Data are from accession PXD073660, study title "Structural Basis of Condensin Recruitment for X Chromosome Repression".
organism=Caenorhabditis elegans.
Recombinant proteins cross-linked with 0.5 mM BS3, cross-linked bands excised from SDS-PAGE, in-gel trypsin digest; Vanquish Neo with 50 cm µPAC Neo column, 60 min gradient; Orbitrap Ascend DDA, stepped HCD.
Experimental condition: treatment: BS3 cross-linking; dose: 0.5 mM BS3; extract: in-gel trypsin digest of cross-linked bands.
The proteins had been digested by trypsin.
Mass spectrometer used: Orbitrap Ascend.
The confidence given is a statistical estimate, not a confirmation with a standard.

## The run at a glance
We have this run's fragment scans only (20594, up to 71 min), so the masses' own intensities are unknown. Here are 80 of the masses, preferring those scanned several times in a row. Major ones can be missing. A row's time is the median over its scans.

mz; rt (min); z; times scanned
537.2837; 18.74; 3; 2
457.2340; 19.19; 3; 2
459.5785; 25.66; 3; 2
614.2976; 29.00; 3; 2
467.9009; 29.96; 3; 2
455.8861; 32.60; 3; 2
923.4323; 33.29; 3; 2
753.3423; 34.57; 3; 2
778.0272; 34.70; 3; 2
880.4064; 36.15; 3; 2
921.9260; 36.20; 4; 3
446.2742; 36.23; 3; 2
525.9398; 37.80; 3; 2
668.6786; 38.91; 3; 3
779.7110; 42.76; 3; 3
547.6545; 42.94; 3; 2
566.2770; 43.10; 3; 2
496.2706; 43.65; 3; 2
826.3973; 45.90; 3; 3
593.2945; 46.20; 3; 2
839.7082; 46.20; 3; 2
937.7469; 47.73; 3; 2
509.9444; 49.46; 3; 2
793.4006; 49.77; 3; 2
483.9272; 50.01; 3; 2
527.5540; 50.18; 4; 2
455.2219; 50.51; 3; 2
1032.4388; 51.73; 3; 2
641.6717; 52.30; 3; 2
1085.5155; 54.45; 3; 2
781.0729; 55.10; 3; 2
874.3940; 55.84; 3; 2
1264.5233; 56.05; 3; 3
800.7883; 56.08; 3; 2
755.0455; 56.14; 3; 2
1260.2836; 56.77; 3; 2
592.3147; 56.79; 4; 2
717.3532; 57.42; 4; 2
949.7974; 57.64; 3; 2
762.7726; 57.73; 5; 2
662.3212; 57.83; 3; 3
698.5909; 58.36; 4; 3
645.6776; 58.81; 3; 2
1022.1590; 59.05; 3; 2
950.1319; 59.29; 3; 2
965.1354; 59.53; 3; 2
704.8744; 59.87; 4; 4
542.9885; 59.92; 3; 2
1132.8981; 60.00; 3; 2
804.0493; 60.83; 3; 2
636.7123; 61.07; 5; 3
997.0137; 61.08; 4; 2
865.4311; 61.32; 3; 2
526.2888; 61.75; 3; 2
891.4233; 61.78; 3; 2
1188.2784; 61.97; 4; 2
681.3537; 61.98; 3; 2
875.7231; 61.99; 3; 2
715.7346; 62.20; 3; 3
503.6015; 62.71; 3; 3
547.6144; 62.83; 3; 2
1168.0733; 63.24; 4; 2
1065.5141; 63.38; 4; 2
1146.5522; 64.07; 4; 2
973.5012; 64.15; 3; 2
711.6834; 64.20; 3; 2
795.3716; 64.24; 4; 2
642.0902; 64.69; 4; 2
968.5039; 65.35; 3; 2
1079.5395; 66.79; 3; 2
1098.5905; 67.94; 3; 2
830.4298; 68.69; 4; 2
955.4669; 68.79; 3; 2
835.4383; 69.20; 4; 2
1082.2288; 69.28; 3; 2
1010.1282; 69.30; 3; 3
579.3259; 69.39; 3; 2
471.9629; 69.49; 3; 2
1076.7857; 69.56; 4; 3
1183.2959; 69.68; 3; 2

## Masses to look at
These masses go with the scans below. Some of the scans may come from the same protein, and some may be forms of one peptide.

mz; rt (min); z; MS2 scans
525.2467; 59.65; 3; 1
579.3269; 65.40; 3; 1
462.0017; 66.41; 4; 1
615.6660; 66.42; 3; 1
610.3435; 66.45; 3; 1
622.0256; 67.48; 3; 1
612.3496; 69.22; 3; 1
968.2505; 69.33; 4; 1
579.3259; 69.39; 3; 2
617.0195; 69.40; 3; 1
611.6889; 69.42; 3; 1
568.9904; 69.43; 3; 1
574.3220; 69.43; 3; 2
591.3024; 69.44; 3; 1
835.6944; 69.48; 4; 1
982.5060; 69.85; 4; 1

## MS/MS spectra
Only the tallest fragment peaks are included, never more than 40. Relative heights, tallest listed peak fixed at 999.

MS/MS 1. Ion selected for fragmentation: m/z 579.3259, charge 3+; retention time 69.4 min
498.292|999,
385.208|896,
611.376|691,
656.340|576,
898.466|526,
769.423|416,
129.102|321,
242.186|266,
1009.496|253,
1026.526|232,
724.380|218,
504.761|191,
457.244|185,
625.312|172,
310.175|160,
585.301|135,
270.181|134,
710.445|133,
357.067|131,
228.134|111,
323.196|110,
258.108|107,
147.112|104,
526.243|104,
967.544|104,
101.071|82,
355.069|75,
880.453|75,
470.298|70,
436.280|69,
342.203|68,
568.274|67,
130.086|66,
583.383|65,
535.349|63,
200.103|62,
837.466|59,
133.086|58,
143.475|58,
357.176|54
ID: [Carbamidomethyl]-VIDLIVQELAQFYK
Match probability: 75%
Assignments:
101.071	imm(Q)
129.102	a1
130.086	y1-NH3
147.112	y1
200.103	AQ internal
228.134	VQ internal
242.186	a2
258.108	QE internal
270.181	b2
310.175	y2
342.203	IDL internal
357.176	VQE internal
385.208	b3
457.244	y3
470.298	a4
498.292	b4
504.761	y8-H2O 2+
568.274	y4-NH3
583.383	a5
585.301	y4
611.376	b5
656.340	y5
710.445	b6
769.423	y6
880.453	y7-H2O
898.466	y7
967.544	b8
1009.496	y8-NH3
1026.526	y8

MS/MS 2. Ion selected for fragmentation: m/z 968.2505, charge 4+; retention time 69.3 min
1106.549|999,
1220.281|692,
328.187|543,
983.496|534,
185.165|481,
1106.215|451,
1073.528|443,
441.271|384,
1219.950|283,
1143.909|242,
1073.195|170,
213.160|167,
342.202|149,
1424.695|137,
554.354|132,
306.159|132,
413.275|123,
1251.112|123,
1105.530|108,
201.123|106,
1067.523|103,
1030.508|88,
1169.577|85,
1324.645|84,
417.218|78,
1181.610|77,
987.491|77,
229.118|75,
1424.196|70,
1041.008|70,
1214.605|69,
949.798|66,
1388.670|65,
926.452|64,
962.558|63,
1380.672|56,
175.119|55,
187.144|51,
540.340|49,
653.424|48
ID: VIDLIVQELAQFYKEDPNALFTLFNDRIEEMR
Match probability: 99%
Assignments:
175.119	y1
185.165	a2
201.123	ID-CO internal
213.160	b2
229.118	ID internal
306.159	y2
328.187	b3
342.202	IDL internal
413.275	a4
417.218	y6 2+
441.271	b4
554.354	b5
653.424	b6
926.452	y15-NH3 2+
949.798	y23 3+
983.496	y16 2+
987.491	y24 3+
1030.508	y25 3+
1041.008	y17 2+
1073.195	y26 3+
1073.528	y26 3+ 13C
1105.530	y18 2+
1106.215	y27 3+
1106.549	y27 3+ 13C
1143.909	y28 3+
1169.577	y19 2+
1181.610	y29 3+
1219.950	y30 3+
1220.281	y30 3+ 13C
1251.112	y20 2+
1324.645	y21 2+
1388.670	y22 2+
1424.196	y23 2+
1424.695	y23 2+ 13C

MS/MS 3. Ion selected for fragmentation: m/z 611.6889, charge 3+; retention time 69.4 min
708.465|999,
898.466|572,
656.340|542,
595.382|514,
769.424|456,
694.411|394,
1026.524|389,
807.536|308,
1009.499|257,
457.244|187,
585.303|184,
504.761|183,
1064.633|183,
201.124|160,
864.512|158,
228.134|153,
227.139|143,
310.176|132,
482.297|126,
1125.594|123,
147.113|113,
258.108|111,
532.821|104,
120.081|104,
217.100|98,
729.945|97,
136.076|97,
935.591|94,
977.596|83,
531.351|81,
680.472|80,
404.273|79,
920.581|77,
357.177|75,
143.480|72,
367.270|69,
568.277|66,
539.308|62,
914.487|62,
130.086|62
ID: [Delta:H(2)C(2)]-KVIDLIVQELAQFYK
Match probability: 85%
Assignments:
120.081	imm(F)
130.086	y1-NH3
136.076	imm(Y)
147.113	y1
228.134	VQ internal
258.108	QE internal
310.176	y2
357.177	VQE internal
367.270	b3
404.273	b7 2+
457.244	y3
482.297	b4
504.761	y8-H2O 2+
532.821	b9 2+
568.277	y4-NH3
585.303	y4
595.382	b5
656.340	y5
680.472	a6
708.465	b6
769.424	y6
807.536	b7
898.466	y7
935.591	b8
1009.499	y8-NH3
1026.524	y8
1064.633	b9
1125.594	y9

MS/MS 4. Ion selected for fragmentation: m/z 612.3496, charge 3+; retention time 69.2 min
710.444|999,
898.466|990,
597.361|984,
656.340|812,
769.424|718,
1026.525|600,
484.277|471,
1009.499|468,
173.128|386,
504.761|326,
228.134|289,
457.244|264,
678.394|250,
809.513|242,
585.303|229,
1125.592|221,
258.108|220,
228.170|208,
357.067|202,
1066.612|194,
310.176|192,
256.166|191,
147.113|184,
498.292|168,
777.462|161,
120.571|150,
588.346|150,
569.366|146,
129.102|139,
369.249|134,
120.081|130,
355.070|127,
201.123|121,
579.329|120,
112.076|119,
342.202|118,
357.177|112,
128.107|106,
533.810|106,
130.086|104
Compared with scan 3, the neutral mass is about 1.98 Da heavier. Shared peaks include scan 3's y2, y3, y4, y5, y6, y7, y8 and y9. Moved by the same mass: that scan's b3 to 369.249, b4 to 484.277, b5 to 597.361, b6 to 710.444, b7 to 809.513.
ID: K[Formyl]VIDLIVQELAQFYK
Match probability: 60%
Runners-up: [Formyl]-KVIDLIVQELAQFYK, 25%
Localization is not certain.
Assignments, assuming the first:
120.081	imm(F)
129.102	a1
130.086	y1-NH3
147.113	y1
228.134	VQ internal
228.170	a2
256.166	b2
258.108	QE internal
310.176	y2
342.202	IDL internal
357.177	VQE internal
369.249	b3
457.244	y3
484.277	b4
504.761	y8-H2O 2+
533.810	b9 2+
569.366	a5
585.303	y4
597.361	b5
656.340	y5
710.444	b6
769.424	y6
809.513	b7
898.466	y7
1009.499	y8-NH3
1026.525	y8
1066.612	b9
1125.592	y9

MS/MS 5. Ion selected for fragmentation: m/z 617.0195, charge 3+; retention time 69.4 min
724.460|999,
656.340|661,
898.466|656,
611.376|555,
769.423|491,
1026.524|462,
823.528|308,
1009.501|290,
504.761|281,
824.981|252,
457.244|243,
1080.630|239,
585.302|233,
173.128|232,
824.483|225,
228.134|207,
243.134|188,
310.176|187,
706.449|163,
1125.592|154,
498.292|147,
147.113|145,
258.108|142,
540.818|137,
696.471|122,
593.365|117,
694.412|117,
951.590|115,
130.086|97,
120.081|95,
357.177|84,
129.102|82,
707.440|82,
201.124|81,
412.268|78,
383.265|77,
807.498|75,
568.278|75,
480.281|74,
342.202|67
Against scan 3, the neutral mass is about 15.99 Da heavier. Recurring here: that scan's y2, y3, y4, y5, y6, y7, y8 and y9. Moved by the same mass: scan 3's b3 to 383.265, b4 to 498.292, b5 to 611.376, b6 to 724.460, b7 to 823.528.
ID: [Acetyl]-KVIDLIVQELAQFYK
Match probability: 85%
Assignments:
120.081	imm(F)
129.102	y1-H2O
130.086	y1-NH3
147.113	y1
228.134	VQ internal
243.134	EL internal
258.108	QE internal
310.176	y2
342.202	IDL internal
357.177	VQE internal
383.265	b3
412.268	b7 2+
457.244	y3
480.281	b4-H2O
498.292	b4
504.761	y8-H2O 2+
540.818	b9 2+
568.278	y4-NH3
585.302	y4
593.365	b5-H2O
611.376	b5
656.340	y5
706.449	b6-H2O
707.440	b6-NH3
724.460	b6
769.423	y6
823.528	b7
898.466	y7
951.590	b8
1009.501	y8-NH3
1026.524	y8
1080.630	b9
1125.592	y9

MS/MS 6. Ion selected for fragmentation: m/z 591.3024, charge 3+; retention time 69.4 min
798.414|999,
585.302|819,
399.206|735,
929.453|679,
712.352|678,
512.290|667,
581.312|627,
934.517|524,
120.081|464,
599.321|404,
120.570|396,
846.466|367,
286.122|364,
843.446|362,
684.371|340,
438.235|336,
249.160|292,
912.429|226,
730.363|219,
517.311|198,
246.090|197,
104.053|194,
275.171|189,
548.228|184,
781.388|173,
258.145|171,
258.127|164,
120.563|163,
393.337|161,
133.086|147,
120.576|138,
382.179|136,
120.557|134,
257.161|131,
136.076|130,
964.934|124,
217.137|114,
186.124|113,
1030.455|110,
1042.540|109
ID: [Delta:H(2)C(2)]-QMLISMLMNVFYQK
Match probability: 90%
Assignments:
104.053	imm(M)
120.081	imm(F)
136.076	imm(Y)
246.090	MN internal
257.161	y2-H2O
258.127	a2
258.145	y2-NH3
275.171	y2
286.122	b2
382.179	b3-NH3
399.206	b3
438.235	y3
512.290	b4
581.312	b5-H2O
585.302	y4
599.321	b5
684.371	y5
712.352	b6-H2O
730.363	b6
781.388	y6-NH3
798.414	y6
843.446	b7
912.429	y7-NH3
929.453	y7
1042.540	y8

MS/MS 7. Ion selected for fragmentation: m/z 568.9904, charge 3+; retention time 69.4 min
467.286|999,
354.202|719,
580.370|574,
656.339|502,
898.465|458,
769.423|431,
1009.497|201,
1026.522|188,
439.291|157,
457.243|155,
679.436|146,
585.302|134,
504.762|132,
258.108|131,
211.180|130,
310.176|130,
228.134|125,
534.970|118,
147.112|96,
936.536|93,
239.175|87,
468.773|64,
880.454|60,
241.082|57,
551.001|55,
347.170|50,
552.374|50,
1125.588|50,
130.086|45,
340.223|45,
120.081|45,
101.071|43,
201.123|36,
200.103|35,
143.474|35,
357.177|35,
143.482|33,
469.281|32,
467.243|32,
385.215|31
Compared with scan 3, this peptide measures about 128.10 Da lighter. The peaks in common include scan 3's y2, y3, y4, y5, y6, y7, y8 and y9. Shifted by that mass: that scan's b3 to 239.175 (b2 here), b4 to 354.202 (b3 here), b5 to 467.286 (b4 here), b6 to 580.370 (b5 here), b7 to 679.436 (b6 here).
ID: [Delta:H(2)C(2)]-VIDLIVQELAQFYK
Match probability: 90%
Assignments:
101.071	imm(Q)
120.081	imm(F)
130.086	y1-NH3
147.112	y1
200.103	AQ internal
211.180	a2
228.134	VQ internal
239.175	b2
258.108	QE internal
310.176	y2
347.170	AQF internal
354.202	b3
357.177	VQE internal
385.215	y6 2+
439.291	a4
457.243	y3
467.286	b4
504.762	y8-H2O 2+
552.374	a5
580.370	b5
585.302	y4
656.339	y5
679.436	b6
769.423	y6
880.454	y7-H2O
898.465	y7
936.536	b8
1009.497	y8-NH3
1026.522	y8
1125.588	y9

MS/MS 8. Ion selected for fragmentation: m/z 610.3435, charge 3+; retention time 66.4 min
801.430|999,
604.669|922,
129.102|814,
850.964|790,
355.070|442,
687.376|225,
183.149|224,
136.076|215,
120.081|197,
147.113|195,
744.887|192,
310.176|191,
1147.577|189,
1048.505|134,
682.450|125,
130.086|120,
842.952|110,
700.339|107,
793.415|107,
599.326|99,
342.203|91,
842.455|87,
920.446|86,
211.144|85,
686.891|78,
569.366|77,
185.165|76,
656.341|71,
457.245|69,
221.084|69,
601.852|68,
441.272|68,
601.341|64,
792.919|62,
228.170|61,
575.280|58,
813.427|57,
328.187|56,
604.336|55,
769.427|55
Compared with scan 3, the neutral mass is about 4.04 Da lighter. Recurring here: that scan's y1, y2, y3, y5 and y6.
ID: KVIDLIVQELAQFYK, carrying a sodium ion in place of a proton (+21.982 Da) at an undetermined site
Match probability: 90%
Assignments:
120.081	imm(F)
129.102	y1-H2O
130.086	y1-NH3
136.076	imm(Y)
147.113	y1
211.144	b2-NH3
228.170	b2
310.176	y2
328.187	VID internal
342.203	IDL internal
441.272	VIDL internal
457.245	y3
569.366	b5
604.336	p-H2O 3+
604.669	p-NH3 3+
656.341	y5
682.450	b6
686.891	b12 2+
687.376	y11 2+
744.887	y12 2+
769.427	y6
792.919	y13-NH3 2+
793.415	y13-NH3 2+ 13C
801.430	y13 2+
842.455	y14-NH3 2+
842.952	y14-NH3 2+ 13C
850.964	y14 2+
920.446	y7
1048.505	y8
1147.577	y9

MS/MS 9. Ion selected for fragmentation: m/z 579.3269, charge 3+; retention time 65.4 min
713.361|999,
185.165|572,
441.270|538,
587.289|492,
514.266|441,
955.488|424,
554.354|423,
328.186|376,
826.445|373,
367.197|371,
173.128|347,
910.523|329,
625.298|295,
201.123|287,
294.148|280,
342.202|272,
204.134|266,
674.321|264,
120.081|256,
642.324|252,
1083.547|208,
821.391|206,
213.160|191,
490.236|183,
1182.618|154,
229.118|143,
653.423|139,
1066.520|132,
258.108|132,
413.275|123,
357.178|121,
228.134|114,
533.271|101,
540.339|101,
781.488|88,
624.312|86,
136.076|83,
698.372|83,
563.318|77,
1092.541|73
ID: unidentified

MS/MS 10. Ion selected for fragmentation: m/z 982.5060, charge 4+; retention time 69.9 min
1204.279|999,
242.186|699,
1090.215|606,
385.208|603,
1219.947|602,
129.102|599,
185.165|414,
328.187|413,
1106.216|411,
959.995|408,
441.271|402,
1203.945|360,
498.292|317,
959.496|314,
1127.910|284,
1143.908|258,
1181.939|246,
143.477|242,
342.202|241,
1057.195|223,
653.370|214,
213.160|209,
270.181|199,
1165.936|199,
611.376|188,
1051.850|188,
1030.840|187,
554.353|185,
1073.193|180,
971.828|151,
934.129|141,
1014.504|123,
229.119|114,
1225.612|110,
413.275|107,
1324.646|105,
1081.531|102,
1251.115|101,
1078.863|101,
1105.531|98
ID: VID[Carbamidomethyl]LIVQELAQFYKEDPNALFTLFNDRIEEMR
Match probability: 10%
Runners-up: VIDLIVQE[Carbamidomethyl]LAQFYKEDPNALFTLFNDRIEEMR, 10%; [Carbamidomethyl]-VIDLIVQELAQFYKEDPNALFTLFNDRIEEMR, 10%
Localization is not certain.
Assignments, assuming the first:
185.165	a2
213.160	b2
385.208	b3
498.292	b4
611.376	b5
1073.193	y26 3+
1105.531	y18 2+
1106.216	y27 3+
1143.908	y28 3+
1251.115	y20 2+
1324.646	y21 2+

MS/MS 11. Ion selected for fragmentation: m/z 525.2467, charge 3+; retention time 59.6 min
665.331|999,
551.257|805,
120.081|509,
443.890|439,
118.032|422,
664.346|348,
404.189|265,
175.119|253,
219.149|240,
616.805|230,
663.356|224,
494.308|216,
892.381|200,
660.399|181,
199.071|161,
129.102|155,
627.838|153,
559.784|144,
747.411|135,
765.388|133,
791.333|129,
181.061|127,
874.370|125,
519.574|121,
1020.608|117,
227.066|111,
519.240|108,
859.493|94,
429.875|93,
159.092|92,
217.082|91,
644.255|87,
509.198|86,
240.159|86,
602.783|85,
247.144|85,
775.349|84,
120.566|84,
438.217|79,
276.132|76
ID: unknown

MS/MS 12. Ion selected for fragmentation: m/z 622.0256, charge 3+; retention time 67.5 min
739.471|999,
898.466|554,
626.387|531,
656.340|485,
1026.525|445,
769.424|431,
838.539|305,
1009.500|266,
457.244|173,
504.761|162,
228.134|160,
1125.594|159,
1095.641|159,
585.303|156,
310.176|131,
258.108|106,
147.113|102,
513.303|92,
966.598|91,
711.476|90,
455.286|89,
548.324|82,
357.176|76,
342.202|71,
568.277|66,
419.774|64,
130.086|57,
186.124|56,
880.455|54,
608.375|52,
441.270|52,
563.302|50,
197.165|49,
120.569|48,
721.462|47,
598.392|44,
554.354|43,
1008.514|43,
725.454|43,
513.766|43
ID: K[Carbamidomethyl]VIDLIVQELAQFYK
Match probability: 50%
Runners-up: [Carbamidomethyl]-KVIDLIVQELAQFYK, 40%
Localization is not certain.
Assignments, assuming the first:
130.086	y1-NH3
147.113	y1
228.134	VQ internal
258.108	QE internal
310.176	y2
342.202	IDL internal
357.176	VQE internal
419.774	b7 2+
441.270	VIDL internal
455.286	IDLI internal
457.244	y3
504.761	y8-H2O 2+
513.303	b4
513.766	y8 2+
548.324	b9 2+
563.302	y9 2+
568.277	y4-NH3
585.303	y4
598.392	a5
608.375	b5-H2O
626.387	b5
656.340	y5
711.476	a6
721.462	b6-H2O
739.471	b6
769.424	y6
838.539	b7
880.455	y7-H2O
898.466	y7
966.598	b8
1008.514	y8-H2O
1009.500	y8-NH3
1026.525	y8
1095.641	b9
1125.594	y9

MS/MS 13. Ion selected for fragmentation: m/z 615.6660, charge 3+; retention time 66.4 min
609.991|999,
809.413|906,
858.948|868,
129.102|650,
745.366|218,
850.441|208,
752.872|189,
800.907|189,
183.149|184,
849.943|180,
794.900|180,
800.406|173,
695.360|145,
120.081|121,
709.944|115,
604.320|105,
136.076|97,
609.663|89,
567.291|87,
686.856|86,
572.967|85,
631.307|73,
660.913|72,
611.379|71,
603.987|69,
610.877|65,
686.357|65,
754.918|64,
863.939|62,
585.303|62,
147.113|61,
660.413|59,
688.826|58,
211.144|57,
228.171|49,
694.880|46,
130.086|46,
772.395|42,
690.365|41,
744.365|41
Against scan 8, this peptide measures about 15.97 Da heavier. Recurring here: that scan's b2 and y1. Shifted by that mass, divided by the ion's charge: that scan's b12 2+ to 694.880, y11 2+ to 695.360, y12 2+ to 752.872, y13 2+ to 809.413, y14 2+ to 858.948.
ID: KVIDLIVQELAQFYK and a calcium ion in place of two protons (+37.947 Da), position not fixed by the fragments
Match probability: 90%
Assignments:
120.081	imm(F)
129.102	y1-H2O
130.086	y1-NH3
136.076	imm(Y)
147.113	y1
211.144	b2-NH3
228.171	b2
567.291	y4-H2O
572.967	y14 3+
585.303	y4
609.663	p-H2O 3+
609.991	p-NH3 3+
686.357	b12-NH3 2+
686.856	b12-NH3 2+ 13C
694.880	b12 2+
695.360	y11 2+
744.365	y12-NH3 2+
752.872	y12 2+
800.406	y13-H2O 2+
800.907	y13-NH3 2+
809.413	y13 2+
849.943	b14 2+
850.441	y14-NH3 2+
858.948	y14 2+

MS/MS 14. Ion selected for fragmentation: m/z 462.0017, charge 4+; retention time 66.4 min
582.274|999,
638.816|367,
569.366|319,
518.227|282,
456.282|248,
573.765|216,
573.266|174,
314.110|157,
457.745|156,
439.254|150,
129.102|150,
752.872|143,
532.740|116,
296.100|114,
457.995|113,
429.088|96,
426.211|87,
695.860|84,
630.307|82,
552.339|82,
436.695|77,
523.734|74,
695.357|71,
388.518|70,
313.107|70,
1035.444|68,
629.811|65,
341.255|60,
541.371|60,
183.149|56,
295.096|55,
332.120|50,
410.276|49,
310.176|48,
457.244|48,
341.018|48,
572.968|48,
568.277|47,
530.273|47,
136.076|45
Relative to scan 8, this peptide measures about 15.97 Da heavier. The peaks in common include scan 8's b5, y2 and y3. Shifted by that mass, divided by the ion's charge: scan 8's y11 2+ to 695.357, y12 2+ to 752.872.
ID: KVIDLIVQELAQFYK plus a calcium ion in place of two protons (+37.947 Da), site not determined
Match probability: 90%
Assignments:
129.102	y1-H2O
136.076	imm(Y)
310.176	y2
341.255	b3
439.254	b4-NH3
456.282	b4
457.244	y3
457.745	p-NH3 4+
457.995	p-NH3 4+ 13C
523.734	y8-H2O 2+
530.273	b9-NH3 2+
532.740	y8 2+
541.371	a5
552.339	b5-NH3
568.277	y4-NH3
569.366	b5
573.266	y9-H2O 2+
573.765	y9-NH3 2+
582.274	y9 2+
629.811	y10-H2O 2+
630.307	y10-NH3 2+
638.816	y10 2+
695.357	y11 2+
695.860	y11 2+ 13C
752.872	y12 2+

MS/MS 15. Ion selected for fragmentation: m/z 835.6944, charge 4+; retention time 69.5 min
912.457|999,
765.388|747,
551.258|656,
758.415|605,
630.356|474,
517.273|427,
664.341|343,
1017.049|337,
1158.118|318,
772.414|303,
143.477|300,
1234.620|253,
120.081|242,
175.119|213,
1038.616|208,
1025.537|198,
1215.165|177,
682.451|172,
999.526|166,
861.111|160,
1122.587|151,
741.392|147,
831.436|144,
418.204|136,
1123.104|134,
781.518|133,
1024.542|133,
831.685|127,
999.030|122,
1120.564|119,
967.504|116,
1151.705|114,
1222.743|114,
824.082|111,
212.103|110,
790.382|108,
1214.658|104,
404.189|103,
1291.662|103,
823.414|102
ID: KVIDLIVQELAQFYKEDPNALFTLFNDR
Match probability: 99%
Assignments:
120.081	imm(F)
175.119	y1
212.103	PN internal
404.189	y3
551.258	y4
664.341	y5
682.451	b6
765.388	y6
772.414	b20 3+
781.518	b7
831.436	p-NH3 4+
831.685	p-NH3 4+ 13C
912.457	y7
1017.049	b17 2+
1025.537	y8
1038.616	b9
1151.705	b10
1158.118	b20 2+
1214.658	b21 2+
1215.165	b21 2+ 13C
1222.743	b11

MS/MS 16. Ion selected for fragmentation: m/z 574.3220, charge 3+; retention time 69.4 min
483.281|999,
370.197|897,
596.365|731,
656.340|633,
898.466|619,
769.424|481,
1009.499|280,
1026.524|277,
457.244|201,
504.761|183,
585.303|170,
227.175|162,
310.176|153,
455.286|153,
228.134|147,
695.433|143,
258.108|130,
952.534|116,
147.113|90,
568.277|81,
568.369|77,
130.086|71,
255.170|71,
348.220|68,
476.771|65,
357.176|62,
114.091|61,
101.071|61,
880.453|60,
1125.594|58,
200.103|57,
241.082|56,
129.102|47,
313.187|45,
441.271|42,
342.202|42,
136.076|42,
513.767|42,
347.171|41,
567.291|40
Compared with scan 5, this peptide measures about 128.09 Da lighter. Shared peaks include that scan's y2, y3, y4, y5, y6, y7, y8 and y9. Moved by the same mass: scan 5's b3 to 255.170 (b2 here), b4 to 370.197 (b3 here), b5 to 483.281 (b4 here), b6 to 596.365 (b5 here), b7 to 695.433 (b6 here).
ID: [Acetyl]-VIDLIVQELAQFYK
Match probability: 90%
Assignments:
101.071	imm(Q)
114.091	a1
129.102	y1-H2O
130.086	y1-NH3
136.076	imm(Y)
147.113	y1
200.103	AQ internal
227.175	a2
228.134	VQ internal
255.170	b2
258.108	QE internal
310.176	y2
313.187	LAQ internal
342.202	a3
347.171	AQF internal
357.176	VQE internal
370.197	b3
441.271	DLIV internal
455.286	a4
457.244	y3
483.281	b4
504.761	y8-H2O 2+
513.767	y8 2+
567.291	y4-H2O
568.277	y4-NH3
568.369	a5
585.303	y4
596.365	b5
656.340	y5
695.433	b6
769.424	y6
880.453	y7-H2O
898.466	y7
952.534	b8
1009.499	y8-NH3
1026.524	y8
1125.594	y9

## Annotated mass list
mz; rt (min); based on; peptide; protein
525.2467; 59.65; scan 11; unknown; -
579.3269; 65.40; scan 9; unknown; -
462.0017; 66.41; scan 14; KVIDLIVQELAQFYK with a calcium ion in place of two protons (+37.947 Da); the site is not settled; capg-1
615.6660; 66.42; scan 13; KVIDLIVQELAQFYK, carrying a calcium ion in place of two protons (+37.947 Da) at an undetermined site; capg-1
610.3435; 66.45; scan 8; KVIDLIVQELAQFYK + a sodium ion in place of a proton (+21.982 Da) (site open); capg-1
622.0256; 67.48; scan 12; K[Carbamidomethyl]VIDLIVQELAQFYK (site uncertain); capg-1
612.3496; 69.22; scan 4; K[Formyl]VIDLIVQELAQFYK (site uncertain); capg-1
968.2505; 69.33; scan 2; VIDLIVQELAQFYKEDPNALFTLFNDRIEEMR; capg-1
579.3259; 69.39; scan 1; [Carbamidomethyl]-VIDLIVQELAQFYK (uncertain); capg-1, if the peptide is right
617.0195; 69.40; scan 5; [Acetyl]-KVIDLIVQELAQFYK; capg-1
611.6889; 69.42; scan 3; [Delta:H(2)C(2)]-KVIDLIVQELAQFYK; capg-1
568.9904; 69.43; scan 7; [Delta:H(2)C(2)]-VIDLIVQELAQFYK; capg-1
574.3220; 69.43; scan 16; [Acetyl]-VIDLIVQELAQFYK; capg-1
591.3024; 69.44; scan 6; [Delta:H(2)C(2)]-QMLISMLMNVFYQK; capg-1
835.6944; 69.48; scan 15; KVIDLIVQELAQFYKEDPNALFTLFNDR; capg-1
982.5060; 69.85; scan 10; VID[Carbamidomethyl]LIVQELAQFYKEDPNALFTLFNDRIEEMR (only a guess); capg-1, if the peptide is right

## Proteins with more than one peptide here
- Scans 2, 3, 4, 5, 6, 7, 8, 12, 13, 14, 15 and 16: 5 peptides of Condensin complex subunit capg-1 (capg-1, G5EFJ4). These scans cover residues 597-643 of its 1153 residues. Scans 1 and 10 may belong here too.